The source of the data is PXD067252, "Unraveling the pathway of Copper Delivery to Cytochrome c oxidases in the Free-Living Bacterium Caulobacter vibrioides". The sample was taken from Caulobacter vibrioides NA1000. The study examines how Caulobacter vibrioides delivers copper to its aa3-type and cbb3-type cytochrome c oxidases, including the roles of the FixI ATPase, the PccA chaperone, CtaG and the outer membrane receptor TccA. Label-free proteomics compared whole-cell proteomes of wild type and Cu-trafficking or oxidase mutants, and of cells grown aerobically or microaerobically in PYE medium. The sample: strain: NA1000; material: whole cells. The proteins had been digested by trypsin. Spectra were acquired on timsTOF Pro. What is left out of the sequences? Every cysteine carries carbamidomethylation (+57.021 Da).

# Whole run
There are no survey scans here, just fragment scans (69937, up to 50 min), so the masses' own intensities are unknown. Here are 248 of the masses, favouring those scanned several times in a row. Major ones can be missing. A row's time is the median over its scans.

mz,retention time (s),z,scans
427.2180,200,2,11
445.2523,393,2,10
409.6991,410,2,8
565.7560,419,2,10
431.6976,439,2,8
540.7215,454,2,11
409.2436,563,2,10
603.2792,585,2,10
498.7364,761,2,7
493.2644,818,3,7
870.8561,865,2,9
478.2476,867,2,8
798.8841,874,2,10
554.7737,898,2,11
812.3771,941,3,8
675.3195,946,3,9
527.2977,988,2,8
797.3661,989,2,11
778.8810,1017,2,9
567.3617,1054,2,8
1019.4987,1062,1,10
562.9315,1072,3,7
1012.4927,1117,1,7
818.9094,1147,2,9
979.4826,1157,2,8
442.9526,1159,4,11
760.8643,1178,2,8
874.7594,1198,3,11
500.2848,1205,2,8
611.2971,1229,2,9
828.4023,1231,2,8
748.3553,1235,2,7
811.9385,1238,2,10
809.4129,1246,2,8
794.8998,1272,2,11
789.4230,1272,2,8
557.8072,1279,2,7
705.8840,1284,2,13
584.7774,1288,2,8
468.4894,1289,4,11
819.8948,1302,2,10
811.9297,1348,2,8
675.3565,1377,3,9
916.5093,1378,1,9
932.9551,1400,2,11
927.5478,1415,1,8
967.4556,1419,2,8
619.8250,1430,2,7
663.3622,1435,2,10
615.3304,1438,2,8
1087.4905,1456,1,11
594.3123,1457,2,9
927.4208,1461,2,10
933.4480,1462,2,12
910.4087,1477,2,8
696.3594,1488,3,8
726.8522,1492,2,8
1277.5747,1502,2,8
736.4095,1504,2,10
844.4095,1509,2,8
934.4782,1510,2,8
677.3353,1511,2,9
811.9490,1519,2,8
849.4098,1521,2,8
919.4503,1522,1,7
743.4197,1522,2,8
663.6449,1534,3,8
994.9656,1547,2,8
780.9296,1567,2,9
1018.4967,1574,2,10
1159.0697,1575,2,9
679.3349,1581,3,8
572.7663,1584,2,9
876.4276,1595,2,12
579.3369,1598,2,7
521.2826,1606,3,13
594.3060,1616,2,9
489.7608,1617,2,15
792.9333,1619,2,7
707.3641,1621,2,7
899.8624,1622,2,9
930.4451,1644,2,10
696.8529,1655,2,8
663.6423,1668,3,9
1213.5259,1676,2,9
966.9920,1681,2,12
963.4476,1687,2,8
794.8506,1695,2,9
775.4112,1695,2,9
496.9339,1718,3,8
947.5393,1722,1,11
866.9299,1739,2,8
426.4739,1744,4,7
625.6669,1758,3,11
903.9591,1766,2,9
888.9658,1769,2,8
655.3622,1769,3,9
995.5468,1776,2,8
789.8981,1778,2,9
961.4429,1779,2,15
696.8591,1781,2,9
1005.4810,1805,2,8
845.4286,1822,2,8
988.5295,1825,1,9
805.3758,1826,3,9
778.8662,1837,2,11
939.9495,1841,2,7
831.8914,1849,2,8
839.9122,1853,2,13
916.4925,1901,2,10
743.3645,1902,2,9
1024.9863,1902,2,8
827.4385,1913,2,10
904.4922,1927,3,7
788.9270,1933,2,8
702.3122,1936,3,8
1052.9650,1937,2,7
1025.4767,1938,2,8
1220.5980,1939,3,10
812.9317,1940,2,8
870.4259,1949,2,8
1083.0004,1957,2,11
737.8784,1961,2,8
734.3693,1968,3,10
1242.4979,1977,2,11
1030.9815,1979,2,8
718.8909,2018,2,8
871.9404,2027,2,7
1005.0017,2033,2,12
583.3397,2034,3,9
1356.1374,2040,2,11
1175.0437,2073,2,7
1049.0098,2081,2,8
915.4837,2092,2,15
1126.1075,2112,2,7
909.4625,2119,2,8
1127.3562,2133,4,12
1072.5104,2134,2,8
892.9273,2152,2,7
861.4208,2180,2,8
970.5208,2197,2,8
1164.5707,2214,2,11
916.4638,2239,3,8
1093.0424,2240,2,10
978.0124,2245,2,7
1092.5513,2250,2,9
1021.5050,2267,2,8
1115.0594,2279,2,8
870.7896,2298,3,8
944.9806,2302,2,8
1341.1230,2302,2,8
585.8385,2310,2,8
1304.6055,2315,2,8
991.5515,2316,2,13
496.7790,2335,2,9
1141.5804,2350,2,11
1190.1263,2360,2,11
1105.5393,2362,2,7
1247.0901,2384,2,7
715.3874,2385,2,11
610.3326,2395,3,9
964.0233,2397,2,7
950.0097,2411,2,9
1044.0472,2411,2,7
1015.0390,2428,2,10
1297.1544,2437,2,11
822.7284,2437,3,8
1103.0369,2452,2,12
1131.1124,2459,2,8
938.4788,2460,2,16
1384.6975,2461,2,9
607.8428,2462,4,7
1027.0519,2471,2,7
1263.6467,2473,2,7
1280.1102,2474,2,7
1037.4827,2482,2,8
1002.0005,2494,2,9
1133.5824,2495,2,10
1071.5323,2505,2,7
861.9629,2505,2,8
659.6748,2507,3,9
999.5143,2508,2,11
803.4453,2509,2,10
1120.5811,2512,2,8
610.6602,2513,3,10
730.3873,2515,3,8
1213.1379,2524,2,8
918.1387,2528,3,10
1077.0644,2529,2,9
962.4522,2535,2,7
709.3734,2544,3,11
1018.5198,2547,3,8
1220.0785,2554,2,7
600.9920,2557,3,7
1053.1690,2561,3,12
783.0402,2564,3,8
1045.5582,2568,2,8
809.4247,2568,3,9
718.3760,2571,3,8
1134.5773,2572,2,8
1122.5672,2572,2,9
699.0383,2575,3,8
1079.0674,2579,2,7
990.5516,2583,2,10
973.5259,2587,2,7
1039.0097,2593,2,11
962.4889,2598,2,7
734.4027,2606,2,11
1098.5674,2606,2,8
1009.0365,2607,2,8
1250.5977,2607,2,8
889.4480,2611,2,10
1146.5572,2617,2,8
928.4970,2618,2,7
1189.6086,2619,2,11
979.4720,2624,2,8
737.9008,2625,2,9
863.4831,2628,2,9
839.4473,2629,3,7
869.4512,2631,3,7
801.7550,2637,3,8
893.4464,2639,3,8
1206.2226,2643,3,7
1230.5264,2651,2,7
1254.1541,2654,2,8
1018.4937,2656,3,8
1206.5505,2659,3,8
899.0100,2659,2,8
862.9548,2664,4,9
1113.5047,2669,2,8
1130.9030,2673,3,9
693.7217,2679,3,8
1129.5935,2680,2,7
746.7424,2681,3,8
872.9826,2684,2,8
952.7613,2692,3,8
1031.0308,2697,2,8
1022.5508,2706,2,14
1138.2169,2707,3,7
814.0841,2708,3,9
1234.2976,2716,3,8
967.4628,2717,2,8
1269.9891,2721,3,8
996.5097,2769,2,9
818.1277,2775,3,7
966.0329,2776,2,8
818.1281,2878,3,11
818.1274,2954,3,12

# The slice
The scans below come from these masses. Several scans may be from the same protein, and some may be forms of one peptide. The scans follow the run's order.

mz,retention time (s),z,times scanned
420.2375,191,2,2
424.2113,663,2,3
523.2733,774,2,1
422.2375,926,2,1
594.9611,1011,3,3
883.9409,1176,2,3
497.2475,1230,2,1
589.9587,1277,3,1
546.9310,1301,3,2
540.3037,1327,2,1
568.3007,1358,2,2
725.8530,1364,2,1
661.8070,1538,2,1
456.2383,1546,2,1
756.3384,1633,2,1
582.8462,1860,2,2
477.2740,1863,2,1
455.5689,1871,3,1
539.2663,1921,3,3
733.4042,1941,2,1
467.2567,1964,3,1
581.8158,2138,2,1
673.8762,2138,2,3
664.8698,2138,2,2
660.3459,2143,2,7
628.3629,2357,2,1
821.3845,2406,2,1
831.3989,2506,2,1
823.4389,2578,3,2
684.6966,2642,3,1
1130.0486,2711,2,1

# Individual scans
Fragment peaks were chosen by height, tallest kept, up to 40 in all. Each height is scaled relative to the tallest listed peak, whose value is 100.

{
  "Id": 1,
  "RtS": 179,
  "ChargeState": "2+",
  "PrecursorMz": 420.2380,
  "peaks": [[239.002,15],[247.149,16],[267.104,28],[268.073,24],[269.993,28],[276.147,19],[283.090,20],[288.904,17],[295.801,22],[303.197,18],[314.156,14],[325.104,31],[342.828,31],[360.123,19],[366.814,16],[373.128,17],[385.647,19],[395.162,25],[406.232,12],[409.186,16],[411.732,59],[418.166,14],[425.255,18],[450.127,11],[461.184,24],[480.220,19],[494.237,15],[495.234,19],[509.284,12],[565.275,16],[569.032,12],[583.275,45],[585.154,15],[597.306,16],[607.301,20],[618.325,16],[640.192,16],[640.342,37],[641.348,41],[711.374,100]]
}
Putative peptide: KAAEHGVK
Posterior probability: 90%
Source protein: Small ribosomal subunit protein uS11 (rpsK, B8H4F7)
Peak labels: 276.15 y5-18^2, 303.20 y3, 409.19 internal AAEH, 411.73 precursor-17^2, 640.34 y6, 711.37 y7

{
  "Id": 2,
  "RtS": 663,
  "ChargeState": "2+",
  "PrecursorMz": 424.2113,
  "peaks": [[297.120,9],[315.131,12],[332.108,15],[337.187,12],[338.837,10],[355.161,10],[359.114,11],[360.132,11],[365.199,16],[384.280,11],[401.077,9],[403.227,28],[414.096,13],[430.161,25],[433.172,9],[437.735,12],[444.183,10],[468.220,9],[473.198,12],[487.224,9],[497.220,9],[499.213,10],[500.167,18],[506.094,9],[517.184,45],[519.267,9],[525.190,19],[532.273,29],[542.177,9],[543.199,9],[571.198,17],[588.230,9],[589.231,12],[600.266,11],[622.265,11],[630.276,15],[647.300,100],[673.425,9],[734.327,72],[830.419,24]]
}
Putative peptide: LSDENAAK
Posterior probability: 99%
Source protein: Thiol:disulfide interchange protein dsbA (CCNA_00379, A0A0H3C562)
Peak labels: 297.12 internal ENA-18, 315.13 internal ENA, 332.11 internal SDE, 403.23 y4, 532.27 y5, 630.28 b6, 647.30 y6, 734.33 y7

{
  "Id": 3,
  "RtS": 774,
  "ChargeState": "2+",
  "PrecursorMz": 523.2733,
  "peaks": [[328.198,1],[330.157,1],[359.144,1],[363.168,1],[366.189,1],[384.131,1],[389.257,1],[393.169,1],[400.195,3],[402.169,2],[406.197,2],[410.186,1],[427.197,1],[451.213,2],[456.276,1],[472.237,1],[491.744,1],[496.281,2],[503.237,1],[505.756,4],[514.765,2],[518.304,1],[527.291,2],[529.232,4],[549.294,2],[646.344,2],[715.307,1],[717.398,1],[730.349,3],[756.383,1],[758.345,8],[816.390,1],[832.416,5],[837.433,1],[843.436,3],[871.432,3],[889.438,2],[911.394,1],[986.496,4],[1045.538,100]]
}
Putative peptide: GRDAEQTLR
Posterior probability: 99%
Source protein: FecR family protein (CCNA_00595, A0A0H3C798)
Peak labels: 389.26 y3, 400.20 b4, 514.77 precursor-17^2, 529.23 b5, 646.34 y5, 717.40 y6, 730.35 a7, 758.35 b7, 832.42 y7, 843.44 a8, 871.43 b8, 1045.54 precursor

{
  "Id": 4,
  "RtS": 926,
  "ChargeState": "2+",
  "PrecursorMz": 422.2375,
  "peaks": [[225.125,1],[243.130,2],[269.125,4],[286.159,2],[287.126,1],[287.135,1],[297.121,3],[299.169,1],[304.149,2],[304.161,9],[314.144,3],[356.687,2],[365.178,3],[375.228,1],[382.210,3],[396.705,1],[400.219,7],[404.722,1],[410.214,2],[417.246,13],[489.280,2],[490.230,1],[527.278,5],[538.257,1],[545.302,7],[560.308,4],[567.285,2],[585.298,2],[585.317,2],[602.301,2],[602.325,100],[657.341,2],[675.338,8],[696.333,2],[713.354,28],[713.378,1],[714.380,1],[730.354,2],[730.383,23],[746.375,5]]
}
Putative peptide: LQGQIER
Posterior probability: 99%
Source protein: L-threonine dehydratase catabolic TdcB (CCNA_03750, A0A0H3CE74)
Peak labels: 225.13 b2-17, 287.14 y2-17, 299.17 b3, 304.16 y2, 314.14 internal QGQ, 356.69 y6-18^2, 400.22 y3-17, 417.25 y3, 545.30 y4, 585.30 y5-17, 602.33 y5, 713.35 y6-17, 730.38 y6

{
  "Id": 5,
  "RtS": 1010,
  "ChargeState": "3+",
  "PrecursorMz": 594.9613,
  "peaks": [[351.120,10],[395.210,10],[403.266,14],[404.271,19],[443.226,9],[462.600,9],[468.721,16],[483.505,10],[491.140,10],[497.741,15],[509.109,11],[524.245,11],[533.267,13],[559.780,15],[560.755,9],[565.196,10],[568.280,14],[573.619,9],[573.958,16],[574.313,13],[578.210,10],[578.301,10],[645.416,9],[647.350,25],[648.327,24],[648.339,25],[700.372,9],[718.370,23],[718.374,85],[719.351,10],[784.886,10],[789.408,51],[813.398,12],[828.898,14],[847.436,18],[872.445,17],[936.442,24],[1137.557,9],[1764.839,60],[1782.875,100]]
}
Putative peptide: KSTPYAAQM[+15.9949]AAEDAGKK
Posterior probability: 90%
Source protein: Small ribosomal subunit protein uS11 (rpsK, B8H4F7)
Peak labels: 395.21 y8^2, 403.27 y4, 468.72 y9^2, 497.74 b9^2, 524.25 b10-18^2, 568.28 y11^2, 648.34 b6, 700.37 y7-18, 718.37 y7, 789.41 y8, 847.44 b8, 872.45 y9-64, 936.44 y9, 1782.88 precursor

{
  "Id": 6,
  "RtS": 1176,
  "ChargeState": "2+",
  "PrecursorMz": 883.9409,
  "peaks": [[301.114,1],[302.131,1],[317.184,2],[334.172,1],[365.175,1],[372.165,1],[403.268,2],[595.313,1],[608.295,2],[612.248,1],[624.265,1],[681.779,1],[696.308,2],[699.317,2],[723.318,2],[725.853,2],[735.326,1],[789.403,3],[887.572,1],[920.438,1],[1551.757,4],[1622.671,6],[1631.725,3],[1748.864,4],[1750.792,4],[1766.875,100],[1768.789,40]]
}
Compared with scan 5, this peptide measures about 15.99 Da lighter. The peaks in common include scan 5's y4 and y8. Shifted by that mass: scan 5's y9 to 920.44.
Putative peptide: KSTPYAAQMAAEDAGKK
Posterior probability: 90%
Source protein: Small ribosomal subunit protein uS11 (rpsK, B8H4F7)
Peak labels: 317.18 b3, 403.27 y4, 725.85 y14^2, 789.40 y8, 920.44 y9, 1551.76 y15, 1766.88 precursor

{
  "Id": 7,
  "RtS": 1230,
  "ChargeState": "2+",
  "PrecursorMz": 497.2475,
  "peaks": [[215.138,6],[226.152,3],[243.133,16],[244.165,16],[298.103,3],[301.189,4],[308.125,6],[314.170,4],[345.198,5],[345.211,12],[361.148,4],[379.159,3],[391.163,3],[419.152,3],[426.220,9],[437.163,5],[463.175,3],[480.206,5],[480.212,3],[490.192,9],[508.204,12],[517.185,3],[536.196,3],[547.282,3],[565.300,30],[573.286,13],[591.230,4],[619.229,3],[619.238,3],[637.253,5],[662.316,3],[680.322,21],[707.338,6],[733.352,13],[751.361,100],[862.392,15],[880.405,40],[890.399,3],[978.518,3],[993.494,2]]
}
Putative peptide: LEADGYTPK
Posterior probability: 99%
Source protein: Metal-dependent hydrolase (CCNA_01406, A0A0H3C6G1)
Peak labels: 215.14 a2, 226.15 y2-18, 243.13 b2, 244.17 y2, 314.17 b3, 345.21 y3, 437.16 internal DGYT, 547.28 y5-18, 565.30 y5, 662.32 y6-18, 680.32 y6, 733.35 y7-18, 751.36 y7, 862.39 y8-18, 880.41 y8

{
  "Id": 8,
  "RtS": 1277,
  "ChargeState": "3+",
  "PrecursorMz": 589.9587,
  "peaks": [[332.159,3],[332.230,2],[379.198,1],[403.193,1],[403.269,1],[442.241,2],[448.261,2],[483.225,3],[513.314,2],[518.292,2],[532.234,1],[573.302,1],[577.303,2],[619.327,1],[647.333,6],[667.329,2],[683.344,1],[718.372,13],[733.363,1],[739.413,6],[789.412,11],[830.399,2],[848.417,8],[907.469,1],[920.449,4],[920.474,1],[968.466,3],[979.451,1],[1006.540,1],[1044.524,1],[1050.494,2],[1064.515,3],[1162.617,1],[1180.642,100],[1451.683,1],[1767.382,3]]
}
Relative to scan 6, this peptide measures about 0.99 Da heavier. Recurring here: scan 6's y4, y8 and y9.
Putative peptide: KSTPYAAQ[+0.9840]MAAEDAGKK
Posterior probability: 95%
Source protein: Small ribosomal subunit protein uS11 (rpsK, B8H4F7)
Peak labels: 332.16 internal PYA, 332.23 y3, 403.27 y4, 518.29 y5, 577.30 b5, 647.33 y6, 718.37 y7, 789.41 y8, 830.40 b8-18, 848.42 b8, 920.45 y9, 979.45 b9, 1050.49 b10, 1451.68 y14

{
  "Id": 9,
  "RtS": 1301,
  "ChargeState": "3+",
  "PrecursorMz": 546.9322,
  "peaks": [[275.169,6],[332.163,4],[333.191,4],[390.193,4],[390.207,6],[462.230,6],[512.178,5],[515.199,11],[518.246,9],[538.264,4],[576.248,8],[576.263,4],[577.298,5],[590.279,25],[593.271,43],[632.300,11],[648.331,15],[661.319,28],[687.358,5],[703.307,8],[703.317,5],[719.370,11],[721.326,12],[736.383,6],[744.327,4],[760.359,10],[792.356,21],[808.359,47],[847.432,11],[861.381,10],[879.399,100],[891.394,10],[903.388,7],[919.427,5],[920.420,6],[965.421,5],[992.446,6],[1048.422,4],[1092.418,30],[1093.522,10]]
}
Relative to scan 6, this peptide measures about 128.09 Da lighter. Shifted by that mass: that scan's y4 to 275.17 (y3 here), y8 to 661.32 (y7 here), y9 to 792.36 (y8 here).
Putative peptide: KSTPYAAQMAAEDAGK
Posterior probability: 99%
Source protein: Small ribosomal subunit protein uS11 (rpsK, B8H4F7)
Peak labels: 275.17 y3, 332.16 internal PYA, 390.19 y4, 577.30 b5, 590.28 y6, 648.33 b6, 661.32 y7, 703.32 y14-18^2, 719.37 b7, 792.36 y8, 847.43 b8, 903.39 y9-17, 920.42 y9
Likely also present: TIASQMESAR, 2+, precursor 547.27. Ions: 333.19 y3, 462.23 y4, 593.27 y5, 721.33 y6, 808.36 y7, 879.40 y8

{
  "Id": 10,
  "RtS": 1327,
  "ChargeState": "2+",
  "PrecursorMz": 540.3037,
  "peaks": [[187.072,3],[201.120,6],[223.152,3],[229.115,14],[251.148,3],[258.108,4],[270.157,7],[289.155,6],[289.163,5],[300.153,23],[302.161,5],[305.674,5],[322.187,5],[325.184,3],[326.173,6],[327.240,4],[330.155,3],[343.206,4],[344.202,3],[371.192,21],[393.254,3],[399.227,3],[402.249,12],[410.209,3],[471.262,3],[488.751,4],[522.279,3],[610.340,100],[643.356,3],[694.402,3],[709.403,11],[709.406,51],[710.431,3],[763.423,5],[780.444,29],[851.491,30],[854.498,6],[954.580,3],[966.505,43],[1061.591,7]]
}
Putative peptide: LDAAVAHINR
Posterior probability: 99%
Source protein: FecR family protein (CCNA_00595, A0A0H3C798)
Peak labels: 187.07 internal DA, 201.12 a2, 229.12 b2, 251.15 internal HI, 258.11 internal DAA, 289.16 y2, 300.15 b3, 305.67 y5^2, 322.19 internal AHI, 371.19 b4, 402.25 y3, 522.28 y4-17, 610.34 y5, 709.41 y6, 763.42 y7-17, 780.44 y7, 851.49 y8, 966.51 y9

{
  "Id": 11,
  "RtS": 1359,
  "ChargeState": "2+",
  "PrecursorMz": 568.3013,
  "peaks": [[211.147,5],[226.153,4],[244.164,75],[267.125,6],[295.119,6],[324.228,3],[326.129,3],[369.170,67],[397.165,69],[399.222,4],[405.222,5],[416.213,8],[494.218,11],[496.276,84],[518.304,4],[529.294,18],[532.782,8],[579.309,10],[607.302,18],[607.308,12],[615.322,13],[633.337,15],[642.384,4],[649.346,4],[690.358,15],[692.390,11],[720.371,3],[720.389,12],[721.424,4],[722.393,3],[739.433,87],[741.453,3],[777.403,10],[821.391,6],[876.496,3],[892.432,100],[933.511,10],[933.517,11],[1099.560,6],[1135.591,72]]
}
Putative peptide: AMGHPILGDPK
Posterior probability: 99%
Source protein: Pseudouridine synthase (CCNA_02059, A0A0H3C9P6)
Peak labels: 226.15 y2-18, 244.16 y2, 324.23 internal PIL, 326.13 internal MGH, 369.17 a4, 397.17 b4, 399.22 internal ILGD, 405.22 internal GHPI, 416.21 y4, 494.22 b5, 496.28 internal PILGD, 529.29 y5, 532.78 y10^2, 579.31 a6, 607.30 b6, 642.38 y6, 692.39 a7, 720.39 b7, 721.42 y7-18, 739.43 y7, 777.40 b8, 876.50 y8, 892.43 b9, 933.52 y9, 1135.59 precursor

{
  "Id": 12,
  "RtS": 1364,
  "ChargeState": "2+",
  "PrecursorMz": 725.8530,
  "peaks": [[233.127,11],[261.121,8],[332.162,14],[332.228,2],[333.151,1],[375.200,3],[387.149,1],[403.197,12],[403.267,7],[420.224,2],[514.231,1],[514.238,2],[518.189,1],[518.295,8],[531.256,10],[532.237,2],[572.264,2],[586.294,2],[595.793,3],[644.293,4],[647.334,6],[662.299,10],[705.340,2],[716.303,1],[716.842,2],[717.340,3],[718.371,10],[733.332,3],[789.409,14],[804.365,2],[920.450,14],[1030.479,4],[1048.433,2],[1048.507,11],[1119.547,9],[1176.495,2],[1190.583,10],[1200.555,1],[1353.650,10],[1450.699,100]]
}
Compared with scan 6, the neutral mass is about 316.18 Da lighter. The peaks in common include scan 6's y4, y8 and y9.
Putative peptide: PYAAQMAAEDAGKK
Posterior probability: 99%
Source protein: Small ribosomal subunit protein uS11 (rpsK, B8H4F7)
Peak labels: 233.13 a2, 261.12 b2, 332.16 b3, 332.23 y3, 375.20 a4, 387.15 internal AAED, 403.20 b4, 403.27 y4, 514.23 b5-17, 518.30 y5, 531.26 b5, 595.79 y12^2, 644.29 b6-18, 647.33 y6, 662.30 b6, 705.34 a7, 716.30 b7-17, 716.84 precursor-18^2, 717.34 precursor-17^2, 718.37 y7, 733.33 b7, 789.41 y8, 804.37 b8, 920.45 y9, 1048.43 b10, 1048.51 y10, 1119.55 y11, 1176.50 b12, 1190.58 y12, 1353.65 y13, 1450.70 precursor

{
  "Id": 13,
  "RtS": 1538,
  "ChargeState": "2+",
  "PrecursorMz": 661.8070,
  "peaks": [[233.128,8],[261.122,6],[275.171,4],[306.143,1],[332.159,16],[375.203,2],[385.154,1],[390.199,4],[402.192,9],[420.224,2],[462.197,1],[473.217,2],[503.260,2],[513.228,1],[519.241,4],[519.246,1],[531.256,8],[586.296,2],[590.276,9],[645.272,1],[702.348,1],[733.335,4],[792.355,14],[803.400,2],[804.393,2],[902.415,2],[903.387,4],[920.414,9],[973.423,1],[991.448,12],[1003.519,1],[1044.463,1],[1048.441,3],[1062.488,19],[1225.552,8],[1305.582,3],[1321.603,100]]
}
Relative to scan 12, this peptide measures about 128.09 Da lighter. Recurring here: scan 12's b2, b3, b5, b7 and b10. Moved by the same mass: that scan's y4 to 275.17 (y3 here), y5 to 390.20 (y4 here), y6 to 519.24 (y5 here), y7 to 590.28 (y6 here), y9 to 792.36 (y8 here).
Putative peptide: PYAAQMAAEDAGK
Posterior probability: 99%
Source protein: Small ribosomal subunit protein uS11 (rpsK, B8H4F7)
Peak labels: 233.13 a2, 261.12 b2, 275.17 y3, 306.14 internal YAA, 332.16 b3, 390.20 y4, 503.26 a5, 519.24 y5, 531.26 b5, 590.28 y6, 645.27 b6-17, 733.34 b7, 792.36 y8, 903.39 y9-17, 920.41 y9, 991.45 y10, 1048.44 b10, 1062.49 y11, 1225.55 y12

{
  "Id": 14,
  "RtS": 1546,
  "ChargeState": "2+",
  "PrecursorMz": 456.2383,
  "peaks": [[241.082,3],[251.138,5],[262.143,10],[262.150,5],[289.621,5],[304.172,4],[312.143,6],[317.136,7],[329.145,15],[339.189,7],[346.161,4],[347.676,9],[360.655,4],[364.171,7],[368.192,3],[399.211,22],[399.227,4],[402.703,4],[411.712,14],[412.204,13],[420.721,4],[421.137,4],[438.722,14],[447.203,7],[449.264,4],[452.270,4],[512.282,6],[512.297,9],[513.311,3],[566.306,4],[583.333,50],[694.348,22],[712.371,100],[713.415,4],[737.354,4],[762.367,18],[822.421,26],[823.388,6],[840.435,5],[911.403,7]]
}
Putative peptide: AQEAIHSR
Posterior probability: 99%
Source protein: Metal-dependent hydrolase (CCNA_01406, A0A0H3C6G1)
Peak labels: 262.15 y2, 329.15 b3, 399.21 y3, 411.71 y7-18^2, 412.20 y7-17^2, 420.72 y7^2, 512.30 y4, 566.31 y5-17, 583.33 y5, 712.37 y6, 737.35 b7, 822.42 y7-18, 840.44 y7

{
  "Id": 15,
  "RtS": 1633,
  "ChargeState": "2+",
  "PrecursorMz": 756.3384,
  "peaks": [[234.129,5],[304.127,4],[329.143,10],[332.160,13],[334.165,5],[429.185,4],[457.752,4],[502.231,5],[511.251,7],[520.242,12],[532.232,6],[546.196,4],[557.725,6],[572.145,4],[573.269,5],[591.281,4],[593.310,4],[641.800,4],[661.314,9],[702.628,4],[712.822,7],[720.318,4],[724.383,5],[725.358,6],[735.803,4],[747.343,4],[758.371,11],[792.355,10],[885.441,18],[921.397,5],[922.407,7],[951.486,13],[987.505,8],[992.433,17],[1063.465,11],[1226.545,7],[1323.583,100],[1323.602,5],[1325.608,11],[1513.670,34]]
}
Compared with scan 9, the neutral mass is about 127.11 Da lighter. Recurring here: scan 9's y7 and y8. Moved by the same mass: that scan's b8 to 720.32 (b7 here).
Putative peptide: STPYAAQ[+0.9840]MAAEDAGK
Posterior probability: 99%
Source protein: Small ribosomal subunit protein uS11 (rpsK, B8H4F7)
Peak labels: 332.16 internal PYA, 502.23 b5-18, 520.24 b5, 532.23 y11^2, 573.27 b6-18, 591.28 b6, 661.31 y7, 712.82 y14^2, 720.32 b7, 747.34 precursor-18^2, 792.36 y8, 921.40 y9, 922.41 b9, 992.43 y10, 1063.47 y11, 1226.55 y12, 1323.58 y13

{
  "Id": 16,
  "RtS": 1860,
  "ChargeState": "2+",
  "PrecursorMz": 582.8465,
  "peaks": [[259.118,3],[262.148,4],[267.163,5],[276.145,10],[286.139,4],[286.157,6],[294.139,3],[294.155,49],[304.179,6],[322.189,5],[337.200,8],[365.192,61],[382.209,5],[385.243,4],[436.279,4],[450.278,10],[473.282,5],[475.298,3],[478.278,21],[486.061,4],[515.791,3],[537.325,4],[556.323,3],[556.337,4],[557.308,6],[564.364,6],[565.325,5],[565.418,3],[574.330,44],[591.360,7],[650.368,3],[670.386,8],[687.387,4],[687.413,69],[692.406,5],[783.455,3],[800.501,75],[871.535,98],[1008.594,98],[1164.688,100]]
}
Putative peptide: GVHALLTGLQR
Posterior probability: 99%
Source protein: Glutamate--cysteine ligase (CCNA_03527, A0A0H3CDJ0)
Peak labels: 276.15 b3-18, 294.16 b3, 322.19 internal HAL, 337.20 a4, 365.19 b4, 385.24 internal LLTG, 450.28 a5, 473.28 y4, 478.28 b5, 556.32 y5-18, 557.31 y5-17, 574.33 y5, 591.36 b6, 670.39 y6-17, 687.41 y6, 692.41 b7, 800.50 y7, 871.54 y8, 1008.59 y9, 1164.69 precursor

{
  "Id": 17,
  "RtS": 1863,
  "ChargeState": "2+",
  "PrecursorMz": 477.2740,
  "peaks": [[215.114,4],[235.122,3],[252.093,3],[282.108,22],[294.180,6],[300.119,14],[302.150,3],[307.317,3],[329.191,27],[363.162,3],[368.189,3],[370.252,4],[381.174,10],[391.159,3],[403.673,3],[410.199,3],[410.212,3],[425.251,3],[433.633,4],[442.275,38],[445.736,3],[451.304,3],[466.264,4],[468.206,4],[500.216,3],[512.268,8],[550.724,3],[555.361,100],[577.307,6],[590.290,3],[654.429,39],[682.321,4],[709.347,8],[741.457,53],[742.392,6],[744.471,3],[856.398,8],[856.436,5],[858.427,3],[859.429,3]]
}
Putative peptide: DPSVILGPR
Posterior probability: 99%
Source protein: Uncharacterized protein (CCNA_03724, A0A0H3CFR8)
Peak labels: 282.11 b3-18, 300.12 b3, 329.19 y3, 381.17 b4-18, 425.25 y4-17, 442.28 y4, 512.27 b5, 555.36 y5, 654.43 y6, 741.46 y7

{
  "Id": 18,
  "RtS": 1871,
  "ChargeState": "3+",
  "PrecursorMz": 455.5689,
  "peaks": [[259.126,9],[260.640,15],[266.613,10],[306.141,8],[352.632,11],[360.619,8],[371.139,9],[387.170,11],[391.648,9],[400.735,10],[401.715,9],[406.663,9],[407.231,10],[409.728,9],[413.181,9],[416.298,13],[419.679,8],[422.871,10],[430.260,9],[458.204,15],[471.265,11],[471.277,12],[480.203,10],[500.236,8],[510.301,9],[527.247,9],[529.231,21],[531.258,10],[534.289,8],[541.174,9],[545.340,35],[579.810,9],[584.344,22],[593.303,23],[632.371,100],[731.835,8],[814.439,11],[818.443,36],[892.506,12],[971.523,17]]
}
Putative peptide: QFEAAWSEIRK
Posterior probability: 90%
Source protein: Cyclopropane-fatty-acyl-phospholipid synthase (CCNA_01494, A0A0H3C6R6)
Peak labels: 387.17 b3-18, 409.73 y6^2, 416.30 y3, 458.20 b4-18, 545.34 y4, 632.37 y5, 818.44 y6

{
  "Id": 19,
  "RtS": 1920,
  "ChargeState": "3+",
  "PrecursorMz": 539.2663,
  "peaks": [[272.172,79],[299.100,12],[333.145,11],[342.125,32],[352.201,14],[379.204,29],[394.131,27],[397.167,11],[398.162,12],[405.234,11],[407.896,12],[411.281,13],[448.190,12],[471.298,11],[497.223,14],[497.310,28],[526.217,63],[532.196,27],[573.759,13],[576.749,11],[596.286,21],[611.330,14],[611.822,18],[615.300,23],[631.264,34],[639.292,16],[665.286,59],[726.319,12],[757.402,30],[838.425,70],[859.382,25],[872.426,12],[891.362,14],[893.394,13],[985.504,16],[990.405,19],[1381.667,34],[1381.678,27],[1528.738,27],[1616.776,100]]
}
Putative peptide: SFCHVIDMHQLTK
Posterior probability: 90%
Source protein: Uncharacterized protein (CCNA_03724, A0A0H3CFR8)
Peak labels: 379.20 y6^2, 397.17 internal CHV, 532.20 b4, 611.33 y10^2, 631.26 b5, 757.40 y6, 859.38 b7, 872.43 y7, 985.50 y8, 990.41 b8, 1381.67 y11, 1528.74 y12

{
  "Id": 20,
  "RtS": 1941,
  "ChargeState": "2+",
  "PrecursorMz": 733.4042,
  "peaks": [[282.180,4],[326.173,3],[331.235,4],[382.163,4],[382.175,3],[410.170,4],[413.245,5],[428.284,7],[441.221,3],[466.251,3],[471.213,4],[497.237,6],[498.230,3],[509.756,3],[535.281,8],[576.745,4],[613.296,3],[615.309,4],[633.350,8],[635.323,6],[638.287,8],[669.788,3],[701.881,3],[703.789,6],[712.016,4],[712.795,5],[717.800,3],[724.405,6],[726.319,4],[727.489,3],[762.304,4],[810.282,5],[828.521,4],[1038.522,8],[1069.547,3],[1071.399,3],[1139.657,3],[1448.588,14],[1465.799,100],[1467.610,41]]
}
Putative peptide: SLGAGDHTLSVPLAK
Posterior probability: 90%
Source protein: alpha-L-rhamnosidase (CCNA_01029, A0A0H3C8G4)
Peak labels: 331.24 y3, 428.28 y4, 633.35 y13^2, 638.29 b7, 724.41 precursor-18^2, 828.52 y8, 1038.52 b11, 1465.80 precursor

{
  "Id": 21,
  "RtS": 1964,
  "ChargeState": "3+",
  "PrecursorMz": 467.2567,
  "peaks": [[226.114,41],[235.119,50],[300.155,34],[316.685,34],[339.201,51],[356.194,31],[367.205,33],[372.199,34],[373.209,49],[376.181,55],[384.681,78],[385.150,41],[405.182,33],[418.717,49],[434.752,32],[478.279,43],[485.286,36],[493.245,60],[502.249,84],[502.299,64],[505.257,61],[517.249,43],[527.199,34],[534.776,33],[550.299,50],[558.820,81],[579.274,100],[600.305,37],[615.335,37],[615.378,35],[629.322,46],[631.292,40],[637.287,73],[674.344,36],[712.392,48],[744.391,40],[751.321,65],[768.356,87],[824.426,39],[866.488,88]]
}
Putative peptide: WPHLNHIQLNK
Posterior probability: 90%
Source protein: Pseudouridine synthase (CCNA_02059, A0A0H3C9P6)
Peak labels: 356.19 internal QLN, 384.68 b6-17^2, 478.28 internal LNHI, 502.25 internal HLNH, 502.30 y4, 505.26 b8-17^2, 550.30 y9-17^2, 558.82 y9^2, 615.38 y5, 631.29 b5-17, 712.39 internal PHLNHI, 768.36 b6-17, 866.49 y7

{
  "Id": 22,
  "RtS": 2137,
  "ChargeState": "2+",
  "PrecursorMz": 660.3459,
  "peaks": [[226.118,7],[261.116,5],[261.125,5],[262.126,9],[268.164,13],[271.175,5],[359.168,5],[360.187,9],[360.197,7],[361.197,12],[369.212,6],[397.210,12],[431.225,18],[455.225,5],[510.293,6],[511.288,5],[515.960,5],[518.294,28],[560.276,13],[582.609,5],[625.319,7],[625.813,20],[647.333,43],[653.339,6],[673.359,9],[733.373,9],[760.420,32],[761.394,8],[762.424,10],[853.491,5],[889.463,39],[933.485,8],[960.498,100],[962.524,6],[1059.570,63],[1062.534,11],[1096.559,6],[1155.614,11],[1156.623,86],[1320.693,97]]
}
Putative peptide: YPVAEIEETIR
Posterior probability: 99%
Source protein: Metal-dependent hydrolase (CCNA_01406, A0A0H3C6G1)
Peak labels: 261.13 b2, 268.16 internal PVA, 271.18 y2-17, 360.19 b3, 397.21 internal PVAE, 431.23 b4, 510.29 internal PVAEI, 518.29 y4, 560.28 b5, 647.33 y5, 673.36 b6, 760.42 y6, 889.46 y7, 960.50 y8, 1059.57 y9, 1156.62 y10

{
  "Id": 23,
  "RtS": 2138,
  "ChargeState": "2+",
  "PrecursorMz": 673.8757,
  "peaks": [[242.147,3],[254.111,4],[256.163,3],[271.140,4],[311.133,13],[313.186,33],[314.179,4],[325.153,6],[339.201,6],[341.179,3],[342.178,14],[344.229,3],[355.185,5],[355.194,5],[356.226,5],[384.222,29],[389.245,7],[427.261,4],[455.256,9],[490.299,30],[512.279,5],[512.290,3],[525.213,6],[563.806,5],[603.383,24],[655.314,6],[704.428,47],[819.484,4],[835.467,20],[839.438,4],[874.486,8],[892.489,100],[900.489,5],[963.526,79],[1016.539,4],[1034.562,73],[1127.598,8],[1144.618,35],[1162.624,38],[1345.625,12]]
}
Putative peptide: ALQAAGMTITTIR
Posterior probability: 99%
Source protein: Small ribosomal subunit protein uS11 (rpsK, B8H4F7)
Peak labels: 242.15 internal LQ, 271.14 internal QAA, 313.19 b3, 356.23 a4, 384.22 b4, 389.25 y3, 455.26 b5, 490.30 y4, 512.28 b6, 603.38 y5, 704.43 y6, 835.47 y7, 839.44 b9-18, 874.49 y8-18, 892.49 y8, 963.53 y9, 1034.56 y10, 1144.62 y11-18, 1162.62 y11

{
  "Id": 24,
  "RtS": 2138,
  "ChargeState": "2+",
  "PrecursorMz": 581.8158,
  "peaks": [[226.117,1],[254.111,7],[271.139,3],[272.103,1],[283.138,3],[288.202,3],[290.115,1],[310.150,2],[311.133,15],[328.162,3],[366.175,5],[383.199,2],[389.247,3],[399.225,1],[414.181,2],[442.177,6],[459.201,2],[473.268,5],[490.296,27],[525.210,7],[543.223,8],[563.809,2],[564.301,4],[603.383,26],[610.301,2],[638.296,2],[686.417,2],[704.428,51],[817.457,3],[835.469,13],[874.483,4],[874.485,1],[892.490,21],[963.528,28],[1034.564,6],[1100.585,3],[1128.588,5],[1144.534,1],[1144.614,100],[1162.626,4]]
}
Against scan 23, the neutral mass is about 184.12 Da lighter. Recurring here: scan 23's y3, y4, y5, y6, y7, y8, y9 and y10. Shifted by that mass: scan 23's b5 to 271.14 (b3 here), b6 to 328.16 (b4 here).
Putative peptide: QAAGMTITTIR
Posterior probability: 99%
Source protein: Small ribosomal subunit protein uS11 (rpsK, B8H4F7)
Peak labels: 254.11 b3-17, 271.14 b3, 272.10 internal GMT-18, 288.20 y2, 290.12 internal GMT, 310.15 b4-18, 311.13 b4-17, 328.16 b4, 389.25 y3, 442.18 b5-17, 459.20 b5, 473.27 y4-17, 490.30 y4, 543.22 b6-17, 603.38 y5, 686.42 y6-18, 704.43 y6, 817.46 y7-18, 835.47 y7, 874.48 y8-18, 892.49 y8, 963.53 y9, 1034.56 y10, 1162.63 precursor

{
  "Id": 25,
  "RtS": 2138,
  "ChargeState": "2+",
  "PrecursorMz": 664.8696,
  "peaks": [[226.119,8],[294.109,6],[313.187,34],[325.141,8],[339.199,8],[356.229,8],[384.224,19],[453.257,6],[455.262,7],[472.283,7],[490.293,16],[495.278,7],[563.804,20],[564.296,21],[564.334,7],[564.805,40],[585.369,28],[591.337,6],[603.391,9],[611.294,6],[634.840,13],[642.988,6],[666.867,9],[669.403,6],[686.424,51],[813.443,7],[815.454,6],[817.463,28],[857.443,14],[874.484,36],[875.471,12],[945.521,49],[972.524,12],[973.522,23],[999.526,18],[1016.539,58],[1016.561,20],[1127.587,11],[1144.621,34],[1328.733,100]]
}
Putative peptide: not identified

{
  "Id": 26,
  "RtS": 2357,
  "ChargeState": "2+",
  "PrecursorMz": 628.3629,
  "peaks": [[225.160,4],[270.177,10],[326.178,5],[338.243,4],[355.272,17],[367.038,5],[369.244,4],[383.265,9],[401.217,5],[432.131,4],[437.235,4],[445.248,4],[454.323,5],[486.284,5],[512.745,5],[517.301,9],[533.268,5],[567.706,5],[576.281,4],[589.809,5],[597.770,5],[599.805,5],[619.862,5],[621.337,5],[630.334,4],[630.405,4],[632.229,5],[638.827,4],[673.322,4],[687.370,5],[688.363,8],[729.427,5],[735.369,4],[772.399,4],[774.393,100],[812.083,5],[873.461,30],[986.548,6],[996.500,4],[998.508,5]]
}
Putative peptide: LGVLVSGNPLMR
Posterior probability: 90%
Source protein: Cyclopropane-fatty-acyl-phospholipid synthase (CCNA_01494, A0A0H3C6R6)
Peak labels: 270.18 b3, 355.27 a4, 383.27 b4, 437.24 y8^2, 630.33 y5, 687.37 y6, 774.39 y7, 873.46 y8, 986.55 y9

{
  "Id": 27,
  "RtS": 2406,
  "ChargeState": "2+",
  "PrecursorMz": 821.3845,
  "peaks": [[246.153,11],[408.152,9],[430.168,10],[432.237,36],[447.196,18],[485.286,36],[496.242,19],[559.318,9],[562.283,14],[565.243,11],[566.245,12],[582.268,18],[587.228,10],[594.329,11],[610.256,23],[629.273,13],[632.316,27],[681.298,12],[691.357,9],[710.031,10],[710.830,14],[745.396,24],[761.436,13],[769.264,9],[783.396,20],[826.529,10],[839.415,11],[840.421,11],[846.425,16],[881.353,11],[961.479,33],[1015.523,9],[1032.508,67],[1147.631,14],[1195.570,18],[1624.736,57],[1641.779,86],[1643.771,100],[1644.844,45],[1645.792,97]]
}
Putative peptide: FGQNYADTLAEWAR
Posterior probability: 99%
Source protein: Cyclopropane-fatty-acyl-phospholipid synthase (CCNA_01494, A0A0H3C6R6)
Peak labels: 246.15 y2, 430.17 b4-17, 432.24 y3, 447.20 b4, 582.27 a5, 610.26 b5, 632.32 y5, 681.30 b6, 710.83 y12-17^2, 745.40 y6, 961.48 y8, 1032.51 y9, 1195.57 y10

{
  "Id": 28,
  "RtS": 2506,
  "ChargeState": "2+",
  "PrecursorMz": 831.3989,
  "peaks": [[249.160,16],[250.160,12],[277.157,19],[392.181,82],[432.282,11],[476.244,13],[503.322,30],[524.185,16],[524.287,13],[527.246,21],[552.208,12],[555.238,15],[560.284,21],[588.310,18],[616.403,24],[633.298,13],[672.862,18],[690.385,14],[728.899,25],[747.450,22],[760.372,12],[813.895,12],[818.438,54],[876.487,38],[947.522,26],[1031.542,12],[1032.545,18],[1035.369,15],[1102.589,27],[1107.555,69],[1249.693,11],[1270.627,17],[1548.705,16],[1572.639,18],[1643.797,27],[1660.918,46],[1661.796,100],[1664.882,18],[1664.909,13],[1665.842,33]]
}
Putative peptide: YLDYCAEMLALTAK
Posterior probability: 99%
Source protein: Uncharacterized protein (CCNA_03724, A0A0H3CFR8)
Peak labels: 249.16 a2, 277.16 b2, 392.18 b3, 432.28 y4, 503.32 y5, 524.19 internal YCAE, 527.25 a4, 552.21 internal LDYC, 555.24 b4, 616.40 y6, 747.45 y7, 876.49 y8, 947.52 y9, 1107.56 y10, 1270.63 y11, 1661.80 precursor

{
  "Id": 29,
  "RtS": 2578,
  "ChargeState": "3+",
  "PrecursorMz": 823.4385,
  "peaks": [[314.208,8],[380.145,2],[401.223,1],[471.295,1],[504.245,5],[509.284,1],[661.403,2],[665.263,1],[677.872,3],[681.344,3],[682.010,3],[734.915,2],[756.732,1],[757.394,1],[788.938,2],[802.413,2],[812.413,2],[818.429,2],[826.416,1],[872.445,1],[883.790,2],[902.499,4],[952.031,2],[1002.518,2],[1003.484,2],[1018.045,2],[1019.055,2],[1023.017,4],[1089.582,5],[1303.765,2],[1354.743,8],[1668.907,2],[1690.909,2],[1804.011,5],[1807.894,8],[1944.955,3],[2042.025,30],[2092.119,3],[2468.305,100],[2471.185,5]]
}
Putative peptide: SILLPHPSAGMLHIEAPLSPEMK
Posterior probability: 90%
Source protein: Pseudouridine synthase (CCNA_02059, A0A0H3C9P6)
Peak labels: 314.21 b3, 504.25 y4, 661.40 b6, 677.87 b13^2, 756.73 y21^3, 812.41 y15^2, 872.45 y8, 1354.74 b13, 1807.89 y17, 1944.96 y18, 2042.03 y19, 2468.31 precursor

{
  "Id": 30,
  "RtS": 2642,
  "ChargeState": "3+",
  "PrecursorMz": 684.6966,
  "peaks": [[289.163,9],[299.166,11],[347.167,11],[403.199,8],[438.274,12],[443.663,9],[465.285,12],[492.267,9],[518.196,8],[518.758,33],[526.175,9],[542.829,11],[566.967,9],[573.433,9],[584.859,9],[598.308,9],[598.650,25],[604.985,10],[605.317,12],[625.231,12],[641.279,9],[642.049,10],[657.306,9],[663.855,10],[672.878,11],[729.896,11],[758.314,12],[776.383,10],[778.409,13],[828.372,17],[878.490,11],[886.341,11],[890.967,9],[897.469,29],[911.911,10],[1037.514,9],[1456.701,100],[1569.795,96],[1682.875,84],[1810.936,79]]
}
Putative peptide: AGLQIITIRDELFDEYR
Posterior probability: 90%
Source protein: Cyclopropane-fatty-acyl-phospholipid synthase (CCNA_01494, A0A0H3C6R6)
Peak labels: 465.29 b5-18, 776.38 y12-18^2, 897.47 y14-17^2, 1456.70 y11, 1569.80 y12, 1682.88 y13, 1810.94 y14

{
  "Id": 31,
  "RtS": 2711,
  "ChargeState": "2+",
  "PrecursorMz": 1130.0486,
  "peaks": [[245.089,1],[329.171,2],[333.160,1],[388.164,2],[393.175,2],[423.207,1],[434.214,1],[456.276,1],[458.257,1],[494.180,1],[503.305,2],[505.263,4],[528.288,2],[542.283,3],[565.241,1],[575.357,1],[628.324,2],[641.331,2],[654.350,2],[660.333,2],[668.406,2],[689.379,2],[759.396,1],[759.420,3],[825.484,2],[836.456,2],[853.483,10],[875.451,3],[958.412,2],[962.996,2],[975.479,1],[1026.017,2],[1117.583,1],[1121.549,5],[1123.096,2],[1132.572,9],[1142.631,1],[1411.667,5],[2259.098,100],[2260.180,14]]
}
Putative peptide: LGGEEGGEQTLAQ[+0.9840]LDAAIAEASK
Posterior probability: 55%
Source protein: Thiol:disulfide interchange protein dsbA (CCNA_00379, A0A0H3C562), if the peptide is right
Peak labels: 505.26 y5, 689.38 y7, 875.45 y9, 958.41 b10, 1117.58 y11, 1121.55 precursor-17^2, 2259.10 precursor

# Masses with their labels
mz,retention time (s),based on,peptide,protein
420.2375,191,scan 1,KAAEHGVK,rpsK
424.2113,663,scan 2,LSDENAAK,Thiol:disulfide interchange protein dsbA (A0A0H3C562)
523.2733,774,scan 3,GRDAEQTLR,FecR family protein (A0A0H3C798)
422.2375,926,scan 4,LQGQIER,L-threonine dehydratase catabolic TdcB (A0A0H3CE74)
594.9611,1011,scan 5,KSTPYAAQM[+15.9949]AAEDAGKK,rpsK
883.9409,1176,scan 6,KSTPYAAQMAAEDAGKK,rpsK
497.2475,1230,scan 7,LEADGYTPK,Metal-dependent hydrolase (A0A0H3C6G1)
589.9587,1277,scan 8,KSTPYAAQ[+0.9840]MAAEDAGKK,rpsK
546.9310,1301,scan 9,KSTPYAAQMAAEDAGK,rpsK
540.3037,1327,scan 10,LDAAVAHINR,FecR family protein (A0A0H3C798)
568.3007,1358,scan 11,AMGHPILGDPK,Pseudouridine synthase (A0A0H3C9P6)
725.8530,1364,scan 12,PYAAQMAAEDAGKK,rpsK
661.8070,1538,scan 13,PYAAQMAAEDAGK,rpsK
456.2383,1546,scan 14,AQEAIHSR,Metal-dependent hydrolase (A0A0H3C6G1)
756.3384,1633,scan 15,STPYAAQ[+0.9840]MAAEDAGK,rpsK
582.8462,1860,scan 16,GVHALLTGLQR,Glutamate--cysteine ligase (A0A0H3CDJ0)
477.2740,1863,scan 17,DPSVILGPR,Uncharacterized protein (A0A0H3CFR8)
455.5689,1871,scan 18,QFEAAWSEIRK,Cyclopropane-fatty-acyl-phospholipid synthase (A0A0H3C6R6)
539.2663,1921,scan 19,SFCHVIDMHQLTK,Uncharacterized protein (A0A0H3CFR8)
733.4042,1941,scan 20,SLGAGDHTLSVPLAK,alpha-L-rhamnosidase (A0A0H3C8G4)
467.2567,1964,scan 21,WPHLNHIQLNK,Pseudouridine synthase (A0A0H3C9P6)
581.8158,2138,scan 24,QAAGMTITTIR,rpsK
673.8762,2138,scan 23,ALQAAGMTITTIR,rpsK
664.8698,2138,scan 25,not assigned,-
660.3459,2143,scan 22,YPVAEIEETIR,Metal-dependent hydrolase (A0A0H3C6G1)
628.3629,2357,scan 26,LGVLVSGNPLMR,Cyclopropane-fatty-acyl-phospholipid synthase (A0A0H3C6R6)
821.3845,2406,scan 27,FGQNYADTLAEWAR,Cyclopropane-fatty-acyl-phospholipid synthase (A0A0H3C6R6)
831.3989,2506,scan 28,YLDYCAEMLALTAK,Uncharacterized protein (A0A0H3CFR8)
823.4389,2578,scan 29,SILLPHPSAGMLHIEAPLSPEMK,Pseudouridine synthase (A0A0H3C9P6)
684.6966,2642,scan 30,AGLQIITIRDELFDEYR,Cyclopropane-fatty-acyl-phospholipid synthase (A0A0H3C6R6)
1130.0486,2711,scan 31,LGGEEGGEQTLAQ[+0.9840]LDAAIAEASK (uncertain),"Thiol:disulfide interchange protein dsbA (A0A0H3C562), if the peptide is right"

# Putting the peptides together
- Scans 1, 5, 6, 8, 9, 12, 13, 15, 23 and 24: 8 peptides of Small ribosomal subunit protein uS11 (rpsK, B8H4F7). These scans cover residues 57-80 and 99-111 of its 129 residues.
- Scans 3 and 10: 2 peptides of FecR family protein (CCNA_00595, A0A0H3C798). These scans cover residues 217-225 and 266-275 of its 329 residues.
- Scans 7, 14 and 22: 3 peptides of Metal-dependent hydrolase (CCNA_01406, A0A0H3C6G1). These scans cover residues 82-89, 103-113 and 220-228 of its 285 residues.
- Scans 11, 21 and 29: 3 peptides of Pseudouridine synthase (CCNA_02059, A0A0H3C9P6). These scans cover residues 28-38, 252-262 and 283-305 of its 331 residues.
- Scans 17, 19 and 28: 3 peptides of Uncharacterized protein (CCNA_03724, A0A0H3CFR8). These scans cover residues 141-162 and 179-192 of its 242 residues.
- Scans 18, 26, 27 and 30: 4 peptides of Cyclopropane-fatty-acyl-phospholipid synthase (CCNA_01494, A0A0H3C6R6). These scans cover residues 113-124, 297-313 and 352-376 of its 413 residues.